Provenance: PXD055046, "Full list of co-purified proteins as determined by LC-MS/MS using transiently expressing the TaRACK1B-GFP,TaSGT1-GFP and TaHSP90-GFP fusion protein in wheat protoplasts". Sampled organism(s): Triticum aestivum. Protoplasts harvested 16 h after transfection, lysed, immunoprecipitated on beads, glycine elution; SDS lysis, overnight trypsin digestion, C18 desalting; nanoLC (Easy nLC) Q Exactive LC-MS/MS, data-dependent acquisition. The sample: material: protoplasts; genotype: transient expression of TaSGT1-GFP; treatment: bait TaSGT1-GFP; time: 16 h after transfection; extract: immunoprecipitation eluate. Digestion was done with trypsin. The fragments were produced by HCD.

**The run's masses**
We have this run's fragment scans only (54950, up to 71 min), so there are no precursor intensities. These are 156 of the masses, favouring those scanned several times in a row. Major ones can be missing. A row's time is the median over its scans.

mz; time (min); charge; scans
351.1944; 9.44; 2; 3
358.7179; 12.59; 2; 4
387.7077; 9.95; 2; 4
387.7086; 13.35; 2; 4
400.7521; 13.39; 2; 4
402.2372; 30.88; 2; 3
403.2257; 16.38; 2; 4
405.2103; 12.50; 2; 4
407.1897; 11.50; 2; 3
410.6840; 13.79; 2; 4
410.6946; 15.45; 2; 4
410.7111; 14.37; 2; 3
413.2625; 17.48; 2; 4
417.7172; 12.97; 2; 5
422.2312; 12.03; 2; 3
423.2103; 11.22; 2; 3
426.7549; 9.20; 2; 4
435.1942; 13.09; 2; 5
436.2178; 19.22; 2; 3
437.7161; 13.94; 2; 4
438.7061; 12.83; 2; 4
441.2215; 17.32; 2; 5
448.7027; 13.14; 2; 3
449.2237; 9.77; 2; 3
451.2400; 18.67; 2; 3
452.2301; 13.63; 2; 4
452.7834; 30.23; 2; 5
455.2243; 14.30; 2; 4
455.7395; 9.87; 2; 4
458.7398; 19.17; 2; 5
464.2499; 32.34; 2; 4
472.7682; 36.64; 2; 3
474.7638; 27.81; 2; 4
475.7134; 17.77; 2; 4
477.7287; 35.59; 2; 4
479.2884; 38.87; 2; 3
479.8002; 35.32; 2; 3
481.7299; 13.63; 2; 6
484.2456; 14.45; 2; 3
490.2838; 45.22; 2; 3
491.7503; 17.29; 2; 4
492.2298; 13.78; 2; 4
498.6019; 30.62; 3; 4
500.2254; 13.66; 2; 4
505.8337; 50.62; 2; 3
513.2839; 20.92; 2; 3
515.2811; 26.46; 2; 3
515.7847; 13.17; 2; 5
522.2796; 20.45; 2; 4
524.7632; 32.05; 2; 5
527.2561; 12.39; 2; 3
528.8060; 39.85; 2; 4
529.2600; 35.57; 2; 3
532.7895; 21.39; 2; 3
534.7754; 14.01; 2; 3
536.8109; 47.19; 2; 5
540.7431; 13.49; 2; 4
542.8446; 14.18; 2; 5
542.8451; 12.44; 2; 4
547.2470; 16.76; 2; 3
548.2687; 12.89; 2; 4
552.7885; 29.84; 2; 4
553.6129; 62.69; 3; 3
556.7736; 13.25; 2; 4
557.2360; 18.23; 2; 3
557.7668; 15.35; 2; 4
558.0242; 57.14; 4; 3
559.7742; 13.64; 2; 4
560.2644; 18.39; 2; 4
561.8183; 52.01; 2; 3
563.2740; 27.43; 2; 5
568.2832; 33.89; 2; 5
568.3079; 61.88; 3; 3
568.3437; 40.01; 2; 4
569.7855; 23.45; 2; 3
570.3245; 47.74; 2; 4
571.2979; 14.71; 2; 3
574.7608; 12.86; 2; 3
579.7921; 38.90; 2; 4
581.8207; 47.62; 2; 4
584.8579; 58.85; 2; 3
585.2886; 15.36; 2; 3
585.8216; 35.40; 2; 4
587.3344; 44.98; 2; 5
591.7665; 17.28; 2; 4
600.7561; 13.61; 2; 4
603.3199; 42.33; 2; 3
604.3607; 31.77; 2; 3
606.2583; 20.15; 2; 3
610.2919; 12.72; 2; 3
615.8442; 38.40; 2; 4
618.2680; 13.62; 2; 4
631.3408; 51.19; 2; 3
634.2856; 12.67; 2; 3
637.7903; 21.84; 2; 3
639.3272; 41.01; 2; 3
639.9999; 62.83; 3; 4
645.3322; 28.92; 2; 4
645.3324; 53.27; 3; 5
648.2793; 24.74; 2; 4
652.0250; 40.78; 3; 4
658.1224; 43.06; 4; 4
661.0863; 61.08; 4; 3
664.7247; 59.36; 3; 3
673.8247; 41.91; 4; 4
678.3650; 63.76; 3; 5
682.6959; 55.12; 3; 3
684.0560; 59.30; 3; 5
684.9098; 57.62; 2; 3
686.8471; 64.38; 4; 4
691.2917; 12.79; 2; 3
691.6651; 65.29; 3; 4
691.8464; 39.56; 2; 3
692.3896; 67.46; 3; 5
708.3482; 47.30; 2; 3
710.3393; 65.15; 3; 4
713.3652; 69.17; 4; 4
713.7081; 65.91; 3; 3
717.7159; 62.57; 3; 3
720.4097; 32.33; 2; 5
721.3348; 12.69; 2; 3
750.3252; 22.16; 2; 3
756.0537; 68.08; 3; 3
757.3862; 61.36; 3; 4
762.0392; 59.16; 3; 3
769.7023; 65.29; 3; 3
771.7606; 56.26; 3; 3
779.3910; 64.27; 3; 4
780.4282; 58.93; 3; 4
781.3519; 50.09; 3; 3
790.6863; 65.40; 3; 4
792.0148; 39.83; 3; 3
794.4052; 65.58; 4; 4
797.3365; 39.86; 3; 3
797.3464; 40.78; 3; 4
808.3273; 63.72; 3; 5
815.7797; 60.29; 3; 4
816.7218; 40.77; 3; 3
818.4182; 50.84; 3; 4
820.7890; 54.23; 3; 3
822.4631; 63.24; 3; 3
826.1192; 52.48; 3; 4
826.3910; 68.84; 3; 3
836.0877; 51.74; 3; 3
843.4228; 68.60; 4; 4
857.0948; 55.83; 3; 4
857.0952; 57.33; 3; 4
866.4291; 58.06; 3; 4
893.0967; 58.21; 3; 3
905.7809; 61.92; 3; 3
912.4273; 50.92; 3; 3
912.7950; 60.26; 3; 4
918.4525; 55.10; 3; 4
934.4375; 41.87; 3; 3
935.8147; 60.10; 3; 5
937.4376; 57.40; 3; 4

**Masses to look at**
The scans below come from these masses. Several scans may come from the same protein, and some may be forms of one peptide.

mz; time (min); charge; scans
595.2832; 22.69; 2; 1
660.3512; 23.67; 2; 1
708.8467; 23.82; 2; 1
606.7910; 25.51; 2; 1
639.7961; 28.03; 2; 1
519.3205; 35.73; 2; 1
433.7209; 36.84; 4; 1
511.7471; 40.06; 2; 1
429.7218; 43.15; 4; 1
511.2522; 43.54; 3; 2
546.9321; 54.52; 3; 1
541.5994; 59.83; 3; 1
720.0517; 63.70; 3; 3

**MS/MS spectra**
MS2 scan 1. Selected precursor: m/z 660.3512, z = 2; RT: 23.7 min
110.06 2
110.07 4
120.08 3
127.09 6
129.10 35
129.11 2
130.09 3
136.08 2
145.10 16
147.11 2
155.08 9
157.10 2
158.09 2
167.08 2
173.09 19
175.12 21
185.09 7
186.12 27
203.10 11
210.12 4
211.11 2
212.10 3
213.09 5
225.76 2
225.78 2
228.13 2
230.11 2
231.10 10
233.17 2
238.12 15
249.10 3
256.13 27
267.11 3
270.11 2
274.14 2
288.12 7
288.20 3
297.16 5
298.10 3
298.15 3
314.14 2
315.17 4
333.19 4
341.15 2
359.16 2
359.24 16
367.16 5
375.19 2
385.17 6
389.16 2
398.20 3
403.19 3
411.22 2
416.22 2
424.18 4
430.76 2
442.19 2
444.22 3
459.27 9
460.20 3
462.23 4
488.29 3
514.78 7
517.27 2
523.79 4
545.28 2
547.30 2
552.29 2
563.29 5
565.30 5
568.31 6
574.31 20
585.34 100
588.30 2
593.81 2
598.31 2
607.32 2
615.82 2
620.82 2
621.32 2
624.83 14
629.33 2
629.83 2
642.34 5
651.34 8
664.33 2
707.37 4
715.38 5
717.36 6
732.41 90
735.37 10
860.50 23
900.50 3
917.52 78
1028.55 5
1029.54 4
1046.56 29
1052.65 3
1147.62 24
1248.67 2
Peak annotations:
y1	175.12
y2	288.20
y3	359.24
y4	488.29
y5	585.34
y6	732.41
y7	860.50
y7(2+)	430.76
y8	917.52
y8(2+)	459.27
y9	1046.56
y9(2+)	523.79
y10	1147.62
y10(2+)	574.31
y11	1248.67
y11(2+)	624.83
b2	173.09
b3	274.14
b4	403.19
b5	460.20
b6	588.30
b7	735.37
y1-NH3	158.09
y5-NH3	568.31
y6-NH3	715.38
y8-NH3	900.50
y9-H2O	1028.55
y9-NH3	1029.54
y9-H2O(2+)	514.78
y10-H2O(2+)	565.30
y11-H2O(2+)	615.82
b2-H2O	155.08
b3-H2O	256.13
b4-H2O	385.17
b5-H2O	442.19
b7-H2O	717.36
a2	145.10
a7	707.37
p-H2O(2+)	651.34
int TT-H2O	185.09
int GK	186.12
int TT	203.10
int TE-H2O	213.09
int TE	231.10
int TEG-H2O	270.11
int TEG	288.12
int GKF	333.19
int TTEG	389.16
int PEAL	411.22
int TEGK	416.22
int EGKF	462.23
immonium F	120.08
immonium R	129.11
Proposed peptides:
1) ATTEGKFPEALR	near certain, 99%

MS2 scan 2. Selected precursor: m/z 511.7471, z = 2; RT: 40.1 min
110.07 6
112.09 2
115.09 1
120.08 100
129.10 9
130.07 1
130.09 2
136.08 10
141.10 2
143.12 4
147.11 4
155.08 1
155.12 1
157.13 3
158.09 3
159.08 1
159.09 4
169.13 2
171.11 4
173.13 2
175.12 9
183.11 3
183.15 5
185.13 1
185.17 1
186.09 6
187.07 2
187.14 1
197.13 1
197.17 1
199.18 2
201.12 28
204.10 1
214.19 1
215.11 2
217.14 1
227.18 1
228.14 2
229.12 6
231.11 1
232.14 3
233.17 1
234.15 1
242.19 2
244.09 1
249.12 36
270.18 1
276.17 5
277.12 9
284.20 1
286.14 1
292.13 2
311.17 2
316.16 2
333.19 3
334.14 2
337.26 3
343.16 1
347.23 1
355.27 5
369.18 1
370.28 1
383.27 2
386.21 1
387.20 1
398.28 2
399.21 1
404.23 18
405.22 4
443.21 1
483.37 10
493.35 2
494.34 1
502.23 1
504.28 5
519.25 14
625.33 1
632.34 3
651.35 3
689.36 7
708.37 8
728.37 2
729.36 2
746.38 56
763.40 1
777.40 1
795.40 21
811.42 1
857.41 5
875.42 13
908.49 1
Peak annotations:
y1	175.12
y2	232.14
y3	333.19
y4	404.23
y5	519.25
y6	632.34
y7	689.36
y8	746.38
y9	875.42
b2	277.12
b3	334.14
y1-NH3	158.09
y2-NH3	215.11
y3-NH3	316.16
y4-NH3	387.20
y8-H2O	728.37
y8-NH3	729.36
y9-H2O	857.41
a2	249.12
int GL-CO	143.12
int TG	159.08
int GL	171.11
int EG	187.07
int LD-CO	201.12
int GGL	228.14
int LD	229.12
int EGG	244.09
int GLD	286.14
int GGLD	343.16
immonium R-NH3	112.09
immonium F	120.08
Proposed peptides:
1) FEGGLDATGR	near certain, 99%

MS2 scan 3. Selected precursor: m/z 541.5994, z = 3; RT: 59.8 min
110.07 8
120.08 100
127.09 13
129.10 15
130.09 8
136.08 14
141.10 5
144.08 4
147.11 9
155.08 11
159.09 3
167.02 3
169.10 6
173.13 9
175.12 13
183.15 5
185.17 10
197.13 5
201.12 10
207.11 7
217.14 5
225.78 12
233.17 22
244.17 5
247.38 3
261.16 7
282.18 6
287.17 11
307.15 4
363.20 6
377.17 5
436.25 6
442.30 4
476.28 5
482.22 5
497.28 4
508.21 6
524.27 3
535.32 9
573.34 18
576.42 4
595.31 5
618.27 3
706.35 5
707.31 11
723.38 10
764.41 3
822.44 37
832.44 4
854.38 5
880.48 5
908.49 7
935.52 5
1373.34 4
Peak annotations:
y1	147.11
y3	377.17
y4	508.21
y6	707.31
y7	854.38
b2	155.08
b5	436.25
b6	535.32
y1-H2O	129.10
y1-NH3	130.09
a2	127.09
int PAL	282.18
immonium F	120.08
Proposed peptides:
1) GPPALVFSFAQMDDK	near certain, 99%

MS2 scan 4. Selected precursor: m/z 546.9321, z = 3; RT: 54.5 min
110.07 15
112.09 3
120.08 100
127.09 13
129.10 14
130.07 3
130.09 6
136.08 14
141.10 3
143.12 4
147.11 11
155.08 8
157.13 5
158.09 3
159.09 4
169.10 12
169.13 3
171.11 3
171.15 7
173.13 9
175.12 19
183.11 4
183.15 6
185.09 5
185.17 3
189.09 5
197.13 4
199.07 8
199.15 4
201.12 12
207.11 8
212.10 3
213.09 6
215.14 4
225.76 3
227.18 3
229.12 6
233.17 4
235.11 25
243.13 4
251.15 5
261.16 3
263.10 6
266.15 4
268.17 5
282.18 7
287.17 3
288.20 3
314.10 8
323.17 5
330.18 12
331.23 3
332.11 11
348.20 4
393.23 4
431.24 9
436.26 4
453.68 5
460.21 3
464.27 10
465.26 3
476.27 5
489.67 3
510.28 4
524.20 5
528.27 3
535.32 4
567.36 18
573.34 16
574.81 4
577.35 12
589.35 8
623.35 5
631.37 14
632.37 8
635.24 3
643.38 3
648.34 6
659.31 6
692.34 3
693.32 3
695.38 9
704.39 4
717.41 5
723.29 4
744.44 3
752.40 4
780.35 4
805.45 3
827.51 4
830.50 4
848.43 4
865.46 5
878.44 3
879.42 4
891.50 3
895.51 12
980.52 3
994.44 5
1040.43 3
Relative to scan 3, the neutral mass is about 16.00 Da heavier. The peaks in common include scan 3's b2, b5, b6 and y1. Moved by the same mass: that scan's y4 to 524.20, y6 to 723.29.
Peak annotations:
y1	147.11
y3(2+)	189.09
y4	524.20
y6	723.29
b2	155.08
b4	323.17
b5	436.26
b6	535.32
y1-H2O	129.10
y1-NH3	130.09
y4-CH4SO	460.21
a2	127.09
int PAL	282.18
immonium F	120.08
Proposed peptides:
1) GPPALVFSFAQM[Oxidation]DDK	near certain, 99%

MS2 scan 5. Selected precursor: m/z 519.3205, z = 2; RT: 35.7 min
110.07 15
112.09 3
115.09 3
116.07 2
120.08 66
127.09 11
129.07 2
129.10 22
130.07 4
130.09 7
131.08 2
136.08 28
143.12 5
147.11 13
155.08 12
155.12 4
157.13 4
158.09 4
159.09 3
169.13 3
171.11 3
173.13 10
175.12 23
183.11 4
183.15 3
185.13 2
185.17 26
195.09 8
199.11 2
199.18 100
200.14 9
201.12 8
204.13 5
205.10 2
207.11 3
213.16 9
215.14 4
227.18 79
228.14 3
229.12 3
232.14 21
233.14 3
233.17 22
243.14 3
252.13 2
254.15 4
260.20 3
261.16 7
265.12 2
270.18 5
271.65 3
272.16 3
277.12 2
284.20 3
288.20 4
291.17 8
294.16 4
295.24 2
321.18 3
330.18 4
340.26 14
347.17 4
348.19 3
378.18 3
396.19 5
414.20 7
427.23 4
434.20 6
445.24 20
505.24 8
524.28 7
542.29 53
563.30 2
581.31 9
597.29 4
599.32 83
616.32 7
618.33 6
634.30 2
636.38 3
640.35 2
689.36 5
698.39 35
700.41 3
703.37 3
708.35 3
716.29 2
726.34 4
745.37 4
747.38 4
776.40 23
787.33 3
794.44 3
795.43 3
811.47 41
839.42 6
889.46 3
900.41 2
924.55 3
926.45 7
Peak annotations:
y1	147.11
y2	204.13
y3	291.17
y4	348.19
y5	445.24
y6	542.29
y6(2+)	271.65
y7	599.32
y8	698.39
y9	811.47
y10	924.55
b2	227.18
b3	340.26
y1-H2O	129.10
y1-NH3	130.09
y4-H2O	330.18
y5-H2O	427.23
y6-H2O	524.28
y7-H2O	581.31
y9-NH3	794.44
a2	199.18
int GP-CO	127.09
int GP	155.08
int LV-CO	185.17
int LV	213.16
int GPP	252.13
int VGP	254.15
int LVG	270.18
int PPGSG	396.19
Proposed peptides:
1) IILVGPPGSGK	near certain, 99%

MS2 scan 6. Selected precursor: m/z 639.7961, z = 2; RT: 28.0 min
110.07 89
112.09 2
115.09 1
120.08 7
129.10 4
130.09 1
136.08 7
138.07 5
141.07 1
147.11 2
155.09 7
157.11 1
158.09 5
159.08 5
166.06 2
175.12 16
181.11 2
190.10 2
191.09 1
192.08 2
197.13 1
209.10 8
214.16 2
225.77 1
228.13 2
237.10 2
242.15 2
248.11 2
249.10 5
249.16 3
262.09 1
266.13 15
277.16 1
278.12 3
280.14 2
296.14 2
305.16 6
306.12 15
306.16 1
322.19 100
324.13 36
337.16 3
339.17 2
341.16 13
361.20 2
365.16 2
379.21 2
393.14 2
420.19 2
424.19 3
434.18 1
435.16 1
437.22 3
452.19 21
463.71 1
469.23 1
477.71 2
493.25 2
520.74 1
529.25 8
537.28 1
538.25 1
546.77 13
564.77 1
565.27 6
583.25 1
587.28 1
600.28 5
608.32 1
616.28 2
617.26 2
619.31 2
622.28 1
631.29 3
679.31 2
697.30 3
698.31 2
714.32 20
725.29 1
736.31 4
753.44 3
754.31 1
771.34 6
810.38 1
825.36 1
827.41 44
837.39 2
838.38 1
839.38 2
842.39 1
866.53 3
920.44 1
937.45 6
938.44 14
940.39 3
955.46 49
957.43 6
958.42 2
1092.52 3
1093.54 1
Peak annotations:
y1	175.12
y2	322.19
y3	437.22
y4	600.28
y5	714.32
y6	827.41
y7	955.46
y8	1092.52
y8(2+)	546.77
b3	324.13
b4	452.19
b5	565.27
b6	679.31
b7	842.39
y1-H2O	157.11
y1-NH3	158.09
y2-NH3	305.16
y3-NH3	420.19
y4-NH3	583.25
y5-NH3	697.30
y6-NH3	810.38
y7-H2O	937.45
y7-NH3	938.44
y7-H2O(2+)	469.23
y8-NH3(2+)	538.25
b3-H2O	306.12
b4-H2O	434.18
b4-NH3	435.16
b7-NH3	825.36
b8-NH3	940.39
a2	159.08
a3	296.14
a4	424.19
a5	537.28
p-NH3(2+)	631.29
int AH-CO	181.11
int AH	209.10
int QL-CO	214.16
int LN	228.13
int QL	242.15
int HQ	266.13
int AHQ	337.16
int HQL	379.21
int NYD	393.14
int HQLN	493.25
immonium H	110.07
immonium R-NH3	112.09
immonium F	120.08
immonium Y	136.08
Proposed peptides:
1) DAHQLNYDFR	near certain, 99%

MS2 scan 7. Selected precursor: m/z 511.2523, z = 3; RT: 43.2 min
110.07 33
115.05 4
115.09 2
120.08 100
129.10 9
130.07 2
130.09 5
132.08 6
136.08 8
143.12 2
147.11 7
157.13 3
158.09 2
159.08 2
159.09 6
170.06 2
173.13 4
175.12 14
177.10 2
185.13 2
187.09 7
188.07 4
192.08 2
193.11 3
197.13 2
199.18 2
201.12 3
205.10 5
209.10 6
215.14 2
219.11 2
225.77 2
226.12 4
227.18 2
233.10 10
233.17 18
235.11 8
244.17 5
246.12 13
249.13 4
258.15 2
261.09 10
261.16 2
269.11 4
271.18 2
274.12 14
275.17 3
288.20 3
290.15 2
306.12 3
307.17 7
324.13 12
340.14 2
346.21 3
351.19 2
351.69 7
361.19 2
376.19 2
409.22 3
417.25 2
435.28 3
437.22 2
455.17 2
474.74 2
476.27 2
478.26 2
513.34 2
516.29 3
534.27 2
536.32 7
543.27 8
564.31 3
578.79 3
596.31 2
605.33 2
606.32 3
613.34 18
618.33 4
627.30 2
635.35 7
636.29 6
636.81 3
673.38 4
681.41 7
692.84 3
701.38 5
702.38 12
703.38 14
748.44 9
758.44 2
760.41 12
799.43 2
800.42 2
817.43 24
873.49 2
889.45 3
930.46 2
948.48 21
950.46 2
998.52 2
Peak annotations:
y1	175.12
y2	288.20
y3	435.28
y4	536.32
y5	673.38
y6	760.41
y7	817.43
y7(2+)	409.22
y8	948.48
y8(2+)	474.74
y9(2+)	543.27
y10(2+)	578.79
y11(2+)	636.29
y12(2+)	692.84
b2	261.16
b3	376.19
y1-NH3	158.09
y2-NH3	271.18
y7-H2O	799.43
y7-NH3	800.42
y8-H2O	930.46
y9-H2O(2+)	534.27
y11-H2O(2+)	627.30
a2	233.17
int AH	209.10
int TF	249.13
int HM	269.11
int DAH	324.13
int AHM	340.14
int LDAH	437.22
int DAHM	455.17
immonium H	110.07
immonium F	120.08
Proposed peptides:
1) FLDAHMGSHTFLR	near certain, 99%

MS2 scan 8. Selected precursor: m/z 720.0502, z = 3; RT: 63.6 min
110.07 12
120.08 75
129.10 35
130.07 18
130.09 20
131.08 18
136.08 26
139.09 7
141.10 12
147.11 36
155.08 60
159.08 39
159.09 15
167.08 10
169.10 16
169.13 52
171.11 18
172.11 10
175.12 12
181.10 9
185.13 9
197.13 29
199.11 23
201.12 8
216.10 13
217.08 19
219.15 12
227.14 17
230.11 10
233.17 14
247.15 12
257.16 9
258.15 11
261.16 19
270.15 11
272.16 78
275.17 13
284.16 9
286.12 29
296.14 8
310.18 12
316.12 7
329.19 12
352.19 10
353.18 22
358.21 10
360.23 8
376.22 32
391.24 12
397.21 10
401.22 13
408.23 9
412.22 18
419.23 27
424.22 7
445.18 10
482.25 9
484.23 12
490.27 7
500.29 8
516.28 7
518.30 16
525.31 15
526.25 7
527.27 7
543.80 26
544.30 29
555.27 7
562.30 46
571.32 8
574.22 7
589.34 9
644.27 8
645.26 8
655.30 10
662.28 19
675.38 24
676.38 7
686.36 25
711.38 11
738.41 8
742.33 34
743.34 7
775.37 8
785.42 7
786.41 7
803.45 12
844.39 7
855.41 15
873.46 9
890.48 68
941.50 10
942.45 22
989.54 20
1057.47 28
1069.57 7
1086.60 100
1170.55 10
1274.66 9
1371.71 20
Peak annotations:
y1	147.11
y2	275.17
y3	376.22
y4	562.30
y5	675.38
y6	803.45
y7	890.48
y8	989.54
y9	1086.60
y9(2+)	543.80
y11	1274.66
y12	1371.71
y12(2+)	686.36
b2	159.08
b3	272.16
b4	419.23
b5	518.30
b6	589.34
b10	941.50
y1-H2O	129.10
y1-NH3	130.09
y2-H2O	257.16
y3-H2O	358.21
y7-NH3	873.46
y9-NH3	1069.57
b4-H2O	401.22
b5-H2O	500.29
b6-H2O	571.32
a2	131.08
a4	391.24
int AP-CO	141.10
int PG	155.08
int AP	169.10
int PV-CO	169.13
int VA	171.11
int PT-H2O	181.10
int AL	185.13
int PV	197.13
int PT	199.11
int SQ	216.10
int FV-CO	219.15
int TQ	230.11
int LF-CO	233.17
int FV	247.15
int LF	261.16
int APT	270.15
int PVS	284.16
int PGM	286.12
int SQI	329.19
int PTPG	353.18
int LFV	360.23
int PVSQ	412.22
int PGMPV	482.25
int PTPGM	484.23
int PVSQI	525.31
int PVSQIW	711.38
immonium F	120.08
immonium W	159.09
y9(2+)+i	544.30
Proposed peptides:
1) SALFVAPTPGMPVSQIWTQK	near certain, 99%
Probable second peptide in the scan: QAFDEAISELDSLSEESYK (3+), giving y2 310.18, y3 397.21, y4 526.25, y5 655.30, b6 662.28, y6 742.33, b7 775.37, y7 855.41, y8 942.45, y9 1057.47, y10 1170.55

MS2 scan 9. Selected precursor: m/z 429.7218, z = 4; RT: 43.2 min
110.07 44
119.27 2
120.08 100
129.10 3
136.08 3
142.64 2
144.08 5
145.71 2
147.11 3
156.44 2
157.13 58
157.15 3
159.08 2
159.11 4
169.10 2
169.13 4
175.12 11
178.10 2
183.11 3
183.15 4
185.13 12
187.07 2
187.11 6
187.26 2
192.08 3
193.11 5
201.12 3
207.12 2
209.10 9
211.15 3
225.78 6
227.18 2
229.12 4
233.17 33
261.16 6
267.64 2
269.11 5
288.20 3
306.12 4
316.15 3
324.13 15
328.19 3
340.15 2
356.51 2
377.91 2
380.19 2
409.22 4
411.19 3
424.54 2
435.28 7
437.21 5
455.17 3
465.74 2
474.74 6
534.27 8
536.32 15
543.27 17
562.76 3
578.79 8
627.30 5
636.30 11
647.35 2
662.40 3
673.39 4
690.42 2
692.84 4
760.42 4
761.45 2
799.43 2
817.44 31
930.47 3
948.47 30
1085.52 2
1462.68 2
Compared with scan 7, the neutral mass is about 184.12 Da heavier. Shared peaks include scan 7's y7, y7(2+), y8, y8(2+), y9(2+), y10(2+), y11(2+) and y12(2+).
Peak annotations:
y1	175.12
y2	288.20
y3	435.28
y4	536.32
y5	673.39
y6	760.42
y7	817.44
y7(2+)	409.22
y8	948.47
y8(2+)	474.74
y9	1085.52
y9(2+)	543.27
y10(2+)	578.79
y11(2+)	636.30
y11(3+)	424.54
y12(2+)	692.84
b2	185.13
y5-H2O(2+)	328.19
y7-H2O	799.43
y8-H2O	930.47
y8-H2O(2+)	465.74
y9-H2O(2+)	534.27
y11-H2O(2+)	627.30
a2	157.13
int DA-CO	159.08
int DA	187.07
int LD-CO	201.12
int AH	209.10
int LD	229.12
int LF-CO	233.17
int LF	261.16
int HM	269.11
int DAH	324.13
int LDAH	437.21
immonium H	110.07
immonium F	120.08
Proposed peptides:
1) ALFLDAHMGSHTFLR	near certain, 99%

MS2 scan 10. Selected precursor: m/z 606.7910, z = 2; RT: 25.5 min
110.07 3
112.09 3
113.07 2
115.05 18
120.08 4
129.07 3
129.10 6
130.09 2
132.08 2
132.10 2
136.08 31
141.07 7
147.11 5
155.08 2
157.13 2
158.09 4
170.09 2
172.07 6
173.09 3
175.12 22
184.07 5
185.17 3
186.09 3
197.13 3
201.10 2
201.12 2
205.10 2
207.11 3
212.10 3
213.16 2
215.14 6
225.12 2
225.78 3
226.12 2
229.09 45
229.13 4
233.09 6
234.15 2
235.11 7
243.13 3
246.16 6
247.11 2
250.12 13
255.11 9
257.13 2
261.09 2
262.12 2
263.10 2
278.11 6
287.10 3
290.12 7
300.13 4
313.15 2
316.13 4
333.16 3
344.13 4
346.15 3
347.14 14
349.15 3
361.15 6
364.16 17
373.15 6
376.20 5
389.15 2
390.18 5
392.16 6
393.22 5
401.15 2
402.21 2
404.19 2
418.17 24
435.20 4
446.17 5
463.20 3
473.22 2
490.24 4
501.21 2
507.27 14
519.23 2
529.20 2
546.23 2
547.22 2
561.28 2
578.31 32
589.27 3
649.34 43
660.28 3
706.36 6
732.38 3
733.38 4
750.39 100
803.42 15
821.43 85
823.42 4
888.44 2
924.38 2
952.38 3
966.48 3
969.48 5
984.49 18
Peak annotations:
y1	175.12
y2	246.16
y3	393.22
y4	507.27
y5	578.31
y6	649.34
y7	750.39
y8	821.43
y9	984.49
b2	115.05
b3	229.09
b4	392.16
b5	463.20
y1-NH3	158.09
y2-NH3	229.13
y3-NH3	376.20
y4-NH3	490.24
y5-NH3	561.28
y7-H2O	732.38
y8-H2O	803.42
y8-H2O(2+)	402.21
y9-H2O	966.48
b5-NH3	446.17
b6-H2O	546.23
b6-NH3	547.22
a3	201.10
a4	364.16
a5	435.20
int AT-H2O	155.08
int GN	172.07
int AT	173.09
int AN	186.09
int YA-CO	207.11
int YA	235.11
int NY-CO	250.12
int AAN	257.13
int NF	262.12
int NY	278.11
int ANF	333.16
int NYA	349.15
int AANF	404.19
immonium R-NH3	112.09
immonium F	120.08
immonium Y	136.08
Proposed peptides:
1) GGNYATAANFAR	near certain, 99%

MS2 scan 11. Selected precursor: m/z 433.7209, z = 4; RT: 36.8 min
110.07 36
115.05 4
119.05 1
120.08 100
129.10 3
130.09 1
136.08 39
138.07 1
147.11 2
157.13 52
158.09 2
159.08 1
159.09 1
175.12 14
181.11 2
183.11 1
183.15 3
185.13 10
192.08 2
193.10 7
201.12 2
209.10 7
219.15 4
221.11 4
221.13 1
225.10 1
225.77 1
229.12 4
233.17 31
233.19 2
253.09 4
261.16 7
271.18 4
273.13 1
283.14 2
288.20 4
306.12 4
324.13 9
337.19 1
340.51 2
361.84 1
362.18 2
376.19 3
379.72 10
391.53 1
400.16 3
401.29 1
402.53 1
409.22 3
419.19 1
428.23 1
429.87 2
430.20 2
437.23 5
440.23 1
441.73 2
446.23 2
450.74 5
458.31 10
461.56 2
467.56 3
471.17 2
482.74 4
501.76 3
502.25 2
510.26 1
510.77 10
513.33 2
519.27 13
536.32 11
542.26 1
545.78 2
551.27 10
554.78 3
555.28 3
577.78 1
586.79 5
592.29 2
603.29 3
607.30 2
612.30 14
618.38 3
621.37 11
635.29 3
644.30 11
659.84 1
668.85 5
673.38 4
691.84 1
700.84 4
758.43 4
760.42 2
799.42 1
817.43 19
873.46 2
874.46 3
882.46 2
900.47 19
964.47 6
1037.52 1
Relative to scan 9, this peptide measures about 16.00 Da heavier. Shared peaks include scan 9's b2, y1, y2, y4, y5, y6, y7 and y7(2+). Shifted by that mass, divided by the ion's charge: scan 9's y8 to 964.47, y8(2+) to 482.74, y9(2+) to 551.27, y10(2+) to 586.79, y11(2+) to 644.30.
Peak annotations:
y1	175.12
y2	288.20
y4	536.32
y5	673.38
y5(2+)	337.19
y6	760.42
y7	817.43
y7(2+)	409.22
y8	964.47
y8(2+)	482.74
y9(2+)	551.27
y10(2+)	586.79
y10(3+)	391.53
y11(2+)	644.30
y11(3+)	429.87
y12(2+)	700.84
y12(3+)	467.56
b2	185.13
y1-NH3	158.09
y2-NH3	271.18
y7-H2O	799.42
y8-CH4SO	900.47
y8-CH4SO(2+)	450.74
y9-CH4SO(2+)	519.27
y9-H2O(2+)	542.26
y10-CH4SO(2+)	554.78
y10-H2O(2+)	577.78
y11-CH4SO(2+)	612.30
y11-H2O(2+)	635.29
y12-CH4SO(2+)	668.85
y12-H2O(2+)	691.84
a2	157.13
int AH-CO	181.11
int LD-CO	201.12
int AH	209.10
int SH	225.10
int LD	229.12
int LF-CO	233.17
int LF	261.16
int DAH	324.13
int FLD	376.19
int DAHM[Oxidation]	471.17
immonium H	110.07
immonium F	120.08
y10-CH4SO(2+)+i	555.28
Proposed peptides:
1) ALFLDAHM[Oxidation]GSHTFLR	near certain, 99%
Probable second peptide in the scan: GGYFDHYGIIR (3+), giving b2 115.05, y3 401.29, y4 458.31, y5 621.37, y6 758.43, y7 873.46

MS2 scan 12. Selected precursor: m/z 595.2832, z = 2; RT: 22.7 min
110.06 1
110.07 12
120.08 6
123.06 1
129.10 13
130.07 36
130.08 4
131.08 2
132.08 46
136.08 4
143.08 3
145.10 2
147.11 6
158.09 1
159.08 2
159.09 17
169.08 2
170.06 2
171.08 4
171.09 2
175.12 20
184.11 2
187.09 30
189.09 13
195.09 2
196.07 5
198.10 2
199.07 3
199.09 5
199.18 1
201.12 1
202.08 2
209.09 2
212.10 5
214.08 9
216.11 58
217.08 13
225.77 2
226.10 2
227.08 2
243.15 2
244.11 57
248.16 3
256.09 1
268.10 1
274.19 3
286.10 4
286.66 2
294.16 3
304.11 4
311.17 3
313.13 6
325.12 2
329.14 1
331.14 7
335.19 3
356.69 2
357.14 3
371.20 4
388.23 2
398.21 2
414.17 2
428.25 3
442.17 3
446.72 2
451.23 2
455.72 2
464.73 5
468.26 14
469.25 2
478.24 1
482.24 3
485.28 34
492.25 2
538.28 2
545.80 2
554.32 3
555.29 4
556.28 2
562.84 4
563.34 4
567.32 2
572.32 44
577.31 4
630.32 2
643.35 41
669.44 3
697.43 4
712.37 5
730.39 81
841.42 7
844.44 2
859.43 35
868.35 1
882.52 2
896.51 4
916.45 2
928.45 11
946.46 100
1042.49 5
Peak annotations:
y1	175.12
y2	274.19
y3	388.23
y4	485.28
y5	572.32
y5(2+)	286.66
y6	643.35
y7	730.39
y8	859.43
y9	946.46
b2	244.11
b3	331.14
y1-NH3	158.09
y3-NH3	371.20
y4-NH3	468.26
y5-NH3	555.29
y7-H2O	712.37
y7-H2O(2+)	356.69
y8-H2O	841.42
y9-H2O	928.45
y9-H2O(2+)	464.73
b2-H2O	226.10
b3-H2O	313.13
b4-H2O	442.17
a2	216.11
int SA-CO	131.08
int SA	159.08
int PN-CO	184.11
int SE-CO	189.09
int SE-H2O	199.07
int PN	212.10
int SE	217.08
int SES-H2O	286.10
int SES	304.11
int PNV	311.17
immonium W	159.09
Proposed peptides:
1) GWSESASPNVR	near certain, 99%

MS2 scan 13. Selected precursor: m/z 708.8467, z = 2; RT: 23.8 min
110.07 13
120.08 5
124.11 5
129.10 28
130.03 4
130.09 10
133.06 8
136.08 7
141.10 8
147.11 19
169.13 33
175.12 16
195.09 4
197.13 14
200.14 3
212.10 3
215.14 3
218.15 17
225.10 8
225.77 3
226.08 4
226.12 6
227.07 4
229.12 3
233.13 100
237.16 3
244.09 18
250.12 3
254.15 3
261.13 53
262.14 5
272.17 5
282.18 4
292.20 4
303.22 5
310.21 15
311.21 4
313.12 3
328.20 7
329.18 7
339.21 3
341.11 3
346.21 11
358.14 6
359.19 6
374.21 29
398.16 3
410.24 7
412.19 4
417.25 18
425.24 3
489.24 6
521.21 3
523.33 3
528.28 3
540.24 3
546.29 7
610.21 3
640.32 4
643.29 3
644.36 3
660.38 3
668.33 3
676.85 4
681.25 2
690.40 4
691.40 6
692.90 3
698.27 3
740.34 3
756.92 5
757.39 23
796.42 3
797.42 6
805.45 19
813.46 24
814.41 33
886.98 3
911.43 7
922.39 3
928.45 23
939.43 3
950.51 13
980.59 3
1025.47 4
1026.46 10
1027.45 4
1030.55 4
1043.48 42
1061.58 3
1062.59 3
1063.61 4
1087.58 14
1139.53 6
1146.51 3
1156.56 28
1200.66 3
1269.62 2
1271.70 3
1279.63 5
Peak annotations:
y1	147.11
y2	218.15
y3	346.21
y4	417.25
y5	546.29
y7	757.39
y8	814.41
y9	928.45
y10	1043.48
y11	1156.56
b2	261.13
b3	374.21
b4	489.24
y1-H2O	129.10
y1-NH3	130.09
y2-H2O	200.14
y3-NH3	329.18
y5-H2O	528.28
y9-NH3	911.43
y10-H2O	1025.47
y11-NH3	1139.53
b2-CH4SO	197.13
b3-CH4SO	310.21
b4-CH4SO	425.24
a2	233.13
p-CH4SO(2+)	676.85
int PN	212.10
int NE-H2O	226.08
int LD	229.12
int NE	244.09
int GPNE	398.16
int PNEA	412.19
int PNEAQ	540.24
Proposed peptides:
1) M[Oxidation]LLDNGPNEAQAK	very likely, 90%

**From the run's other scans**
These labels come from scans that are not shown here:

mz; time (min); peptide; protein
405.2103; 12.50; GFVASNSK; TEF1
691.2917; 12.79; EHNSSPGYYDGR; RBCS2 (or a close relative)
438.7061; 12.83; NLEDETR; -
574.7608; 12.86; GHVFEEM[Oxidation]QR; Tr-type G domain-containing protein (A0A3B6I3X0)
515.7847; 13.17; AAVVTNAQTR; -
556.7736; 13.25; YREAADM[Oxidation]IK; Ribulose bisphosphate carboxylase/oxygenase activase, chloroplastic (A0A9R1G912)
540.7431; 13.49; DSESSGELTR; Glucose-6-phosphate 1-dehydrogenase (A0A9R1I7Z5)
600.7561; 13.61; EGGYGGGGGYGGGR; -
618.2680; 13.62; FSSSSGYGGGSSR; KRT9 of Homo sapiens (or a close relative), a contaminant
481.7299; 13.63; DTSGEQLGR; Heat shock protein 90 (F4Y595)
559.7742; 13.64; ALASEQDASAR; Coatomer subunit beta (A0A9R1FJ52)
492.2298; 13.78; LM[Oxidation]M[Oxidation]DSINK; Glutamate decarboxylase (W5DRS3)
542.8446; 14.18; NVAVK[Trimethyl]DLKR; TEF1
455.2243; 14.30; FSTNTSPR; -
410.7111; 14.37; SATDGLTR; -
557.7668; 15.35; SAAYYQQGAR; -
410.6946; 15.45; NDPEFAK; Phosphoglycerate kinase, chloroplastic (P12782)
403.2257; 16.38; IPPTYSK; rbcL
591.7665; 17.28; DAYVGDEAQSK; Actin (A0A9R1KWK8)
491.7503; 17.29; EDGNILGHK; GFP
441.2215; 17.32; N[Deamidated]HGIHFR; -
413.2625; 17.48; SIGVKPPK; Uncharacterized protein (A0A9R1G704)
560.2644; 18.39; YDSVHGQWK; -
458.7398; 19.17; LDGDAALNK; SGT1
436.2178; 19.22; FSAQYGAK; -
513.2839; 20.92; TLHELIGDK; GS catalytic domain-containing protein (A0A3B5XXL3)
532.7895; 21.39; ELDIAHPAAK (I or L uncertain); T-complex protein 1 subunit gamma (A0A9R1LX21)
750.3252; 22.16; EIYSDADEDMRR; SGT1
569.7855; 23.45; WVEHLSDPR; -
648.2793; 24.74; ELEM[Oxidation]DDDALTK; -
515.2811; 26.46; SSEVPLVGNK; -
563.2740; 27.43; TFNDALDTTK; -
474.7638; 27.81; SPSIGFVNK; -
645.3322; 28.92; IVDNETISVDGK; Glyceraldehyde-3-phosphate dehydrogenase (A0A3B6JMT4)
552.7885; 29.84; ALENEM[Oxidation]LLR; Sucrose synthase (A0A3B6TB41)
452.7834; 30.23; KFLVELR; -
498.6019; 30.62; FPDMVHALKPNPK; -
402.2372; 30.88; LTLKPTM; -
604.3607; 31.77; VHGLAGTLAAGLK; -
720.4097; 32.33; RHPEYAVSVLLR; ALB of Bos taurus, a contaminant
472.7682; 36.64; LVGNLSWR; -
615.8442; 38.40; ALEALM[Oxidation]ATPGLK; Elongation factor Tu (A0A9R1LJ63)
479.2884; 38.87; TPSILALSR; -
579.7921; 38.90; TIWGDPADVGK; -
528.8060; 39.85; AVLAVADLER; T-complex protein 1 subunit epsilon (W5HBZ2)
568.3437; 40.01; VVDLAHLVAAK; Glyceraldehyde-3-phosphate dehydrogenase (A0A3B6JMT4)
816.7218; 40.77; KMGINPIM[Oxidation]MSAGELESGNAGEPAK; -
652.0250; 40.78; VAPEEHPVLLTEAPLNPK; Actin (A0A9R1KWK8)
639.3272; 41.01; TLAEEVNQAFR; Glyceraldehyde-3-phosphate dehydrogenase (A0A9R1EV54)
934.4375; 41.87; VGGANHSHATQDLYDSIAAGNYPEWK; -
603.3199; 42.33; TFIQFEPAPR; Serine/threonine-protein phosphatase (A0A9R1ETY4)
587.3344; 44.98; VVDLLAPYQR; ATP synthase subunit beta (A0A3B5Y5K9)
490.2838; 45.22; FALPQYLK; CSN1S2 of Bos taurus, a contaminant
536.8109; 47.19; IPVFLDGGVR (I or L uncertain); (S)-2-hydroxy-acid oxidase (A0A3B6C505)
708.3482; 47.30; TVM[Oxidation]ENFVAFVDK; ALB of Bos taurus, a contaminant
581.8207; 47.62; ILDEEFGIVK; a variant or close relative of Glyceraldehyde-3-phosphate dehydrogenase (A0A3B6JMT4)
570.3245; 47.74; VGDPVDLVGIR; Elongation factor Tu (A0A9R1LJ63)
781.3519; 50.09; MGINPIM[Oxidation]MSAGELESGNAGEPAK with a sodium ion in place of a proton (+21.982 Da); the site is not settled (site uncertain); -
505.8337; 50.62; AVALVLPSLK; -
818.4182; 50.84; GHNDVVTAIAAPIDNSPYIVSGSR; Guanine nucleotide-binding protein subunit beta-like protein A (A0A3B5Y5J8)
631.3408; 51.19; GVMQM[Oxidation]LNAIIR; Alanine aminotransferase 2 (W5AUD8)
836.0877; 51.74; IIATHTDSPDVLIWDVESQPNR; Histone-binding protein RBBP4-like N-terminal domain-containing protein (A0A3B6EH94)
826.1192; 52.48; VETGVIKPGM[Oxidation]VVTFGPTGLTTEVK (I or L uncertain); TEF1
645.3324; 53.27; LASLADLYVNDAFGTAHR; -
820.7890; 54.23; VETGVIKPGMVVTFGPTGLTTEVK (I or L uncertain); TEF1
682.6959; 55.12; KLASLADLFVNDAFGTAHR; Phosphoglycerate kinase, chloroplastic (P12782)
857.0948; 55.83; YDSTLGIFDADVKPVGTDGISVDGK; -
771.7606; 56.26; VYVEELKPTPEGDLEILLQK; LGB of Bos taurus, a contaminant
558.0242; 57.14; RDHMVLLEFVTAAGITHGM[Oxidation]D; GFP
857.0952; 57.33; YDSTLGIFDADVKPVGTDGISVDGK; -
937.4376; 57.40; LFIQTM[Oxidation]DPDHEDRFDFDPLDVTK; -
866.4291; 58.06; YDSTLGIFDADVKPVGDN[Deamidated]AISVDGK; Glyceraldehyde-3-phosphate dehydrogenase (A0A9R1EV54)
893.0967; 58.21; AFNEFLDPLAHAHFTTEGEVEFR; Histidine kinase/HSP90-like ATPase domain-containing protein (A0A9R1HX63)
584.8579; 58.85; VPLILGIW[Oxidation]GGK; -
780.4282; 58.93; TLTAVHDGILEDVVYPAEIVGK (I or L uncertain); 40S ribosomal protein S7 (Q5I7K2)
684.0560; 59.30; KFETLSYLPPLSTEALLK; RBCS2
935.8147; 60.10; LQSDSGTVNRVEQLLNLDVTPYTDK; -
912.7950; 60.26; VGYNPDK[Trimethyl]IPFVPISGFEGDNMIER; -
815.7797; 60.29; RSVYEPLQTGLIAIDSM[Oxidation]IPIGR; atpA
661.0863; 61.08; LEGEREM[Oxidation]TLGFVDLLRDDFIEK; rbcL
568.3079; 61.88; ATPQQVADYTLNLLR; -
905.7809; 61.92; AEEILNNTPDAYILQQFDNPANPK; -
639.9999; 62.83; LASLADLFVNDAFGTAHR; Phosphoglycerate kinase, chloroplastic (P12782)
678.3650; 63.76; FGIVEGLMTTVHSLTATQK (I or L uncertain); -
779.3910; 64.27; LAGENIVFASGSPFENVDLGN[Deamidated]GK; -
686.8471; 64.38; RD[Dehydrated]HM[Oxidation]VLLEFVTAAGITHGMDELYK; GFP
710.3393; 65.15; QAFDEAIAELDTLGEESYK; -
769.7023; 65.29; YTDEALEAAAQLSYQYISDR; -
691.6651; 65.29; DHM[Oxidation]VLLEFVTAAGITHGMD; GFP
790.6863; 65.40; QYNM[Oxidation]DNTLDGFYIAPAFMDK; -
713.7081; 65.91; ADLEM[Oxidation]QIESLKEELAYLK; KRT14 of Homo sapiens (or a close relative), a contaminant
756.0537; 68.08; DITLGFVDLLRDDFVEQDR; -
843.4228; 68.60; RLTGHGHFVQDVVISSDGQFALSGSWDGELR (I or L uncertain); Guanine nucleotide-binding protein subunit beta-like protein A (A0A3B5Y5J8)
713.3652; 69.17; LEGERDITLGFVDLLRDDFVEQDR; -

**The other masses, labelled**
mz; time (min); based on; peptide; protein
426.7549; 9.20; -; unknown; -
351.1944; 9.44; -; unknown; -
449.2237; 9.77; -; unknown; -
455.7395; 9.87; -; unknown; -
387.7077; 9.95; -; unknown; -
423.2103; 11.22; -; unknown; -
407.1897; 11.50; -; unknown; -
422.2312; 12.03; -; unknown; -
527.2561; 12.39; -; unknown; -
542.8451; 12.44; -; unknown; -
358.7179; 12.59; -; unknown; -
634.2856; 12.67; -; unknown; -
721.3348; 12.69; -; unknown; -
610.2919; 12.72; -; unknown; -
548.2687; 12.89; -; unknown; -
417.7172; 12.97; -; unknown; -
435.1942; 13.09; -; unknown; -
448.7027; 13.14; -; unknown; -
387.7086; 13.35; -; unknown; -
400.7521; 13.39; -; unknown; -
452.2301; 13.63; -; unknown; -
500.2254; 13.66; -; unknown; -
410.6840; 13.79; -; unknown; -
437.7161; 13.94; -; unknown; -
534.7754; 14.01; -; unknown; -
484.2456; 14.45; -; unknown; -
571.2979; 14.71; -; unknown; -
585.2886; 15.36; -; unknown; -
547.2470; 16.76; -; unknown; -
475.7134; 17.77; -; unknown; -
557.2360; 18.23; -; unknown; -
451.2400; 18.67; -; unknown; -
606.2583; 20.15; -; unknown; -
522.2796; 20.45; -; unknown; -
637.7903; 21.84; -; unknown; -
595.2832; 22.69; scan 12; GWSESASPNVR; Coatomer subunit alpha (A0A3B6JS61)
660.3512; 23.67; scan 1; ATTEGKFPEALR; Coatomer subunit alpha (A0A3B6JS61)
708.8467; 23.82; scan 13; M[Oxidation]LLDNGPNEAQAK; Coatomer subunit alpha (A0A3B6JS61)
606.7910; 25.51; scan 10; GGNYATAANFAR; Coatomer subunit alpha (A0A3B6JS61)
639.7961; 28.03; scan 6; DAHQLNYDFR; Coatomer subunit alpha (A0A3B6JS61)
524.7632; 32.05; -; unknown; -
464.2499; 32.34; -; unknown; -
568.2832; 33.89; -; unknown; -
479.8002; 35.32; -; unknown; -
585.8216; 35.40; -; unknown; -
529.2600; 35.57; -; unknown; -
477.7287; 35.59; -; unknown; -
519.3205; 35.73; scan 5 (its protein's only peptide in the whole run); IILVGPPGSGK; adenylate kinase (A0A9R1H3N3) (rests on one peptide)
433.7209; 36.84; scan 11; ALFLDAHM[Oxidation]GSHTFLR; Coatomer subunit alpha (A0A3B6JS61)
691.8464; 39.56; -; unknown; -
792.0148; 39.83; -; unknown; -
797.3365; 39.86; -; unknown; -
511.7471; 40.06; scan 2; FEGGLDATGR; Coatomer subunit alpha (A0A3B6JS61)
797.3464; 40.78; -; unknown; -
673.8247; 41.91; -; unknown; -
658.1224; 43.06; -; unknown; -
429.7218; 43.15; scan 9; ALFLDAHMGSHTFLR; Coatomer subunit alpha (A0A3B6JS61)
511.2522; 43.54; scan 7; FLDAHMGSHTFLR; Coatomer subunit alpha (A0A3B6JS61)
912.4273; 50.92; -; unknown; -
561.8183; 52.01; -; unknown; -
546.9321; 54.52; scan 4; GPPALVFSFAQM[Oxidation]DDK; Coatomer subunit alpha (A0A3B6JS61)
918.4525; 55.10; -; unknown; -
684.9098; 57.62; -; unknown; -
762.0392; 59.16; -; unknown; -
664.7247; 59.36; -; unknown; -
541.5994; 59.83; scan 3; GPPALVFSFAQMDDK; Coatomer subunit alpha (A0A3B6JS61)
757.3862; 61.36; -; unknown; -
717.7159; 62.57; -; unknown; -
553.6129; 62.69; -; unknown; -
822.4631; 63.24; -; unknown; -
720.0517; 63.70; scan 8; SALFVAPTPGMPVSQIWTQK; Coatomer subunit alpha (A0A3B6JS61)
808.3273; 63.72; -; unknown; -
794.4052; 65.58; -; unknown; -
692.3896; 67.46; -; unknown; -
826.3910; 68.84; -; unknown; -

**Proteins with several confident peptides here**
- Scans 1, 2, 3, 4, 6, 7, 8, 9, 10, 11, 12 and 13: 10 peptides of Coatomer subunit alpha (LOC123099147, A0A3B6JS61). These scans cover residues 894-903, 977-996, 1030-1044, 1059-1084, 1091-1102, 1186-1210 and 1224-1233 of its 1294 residues.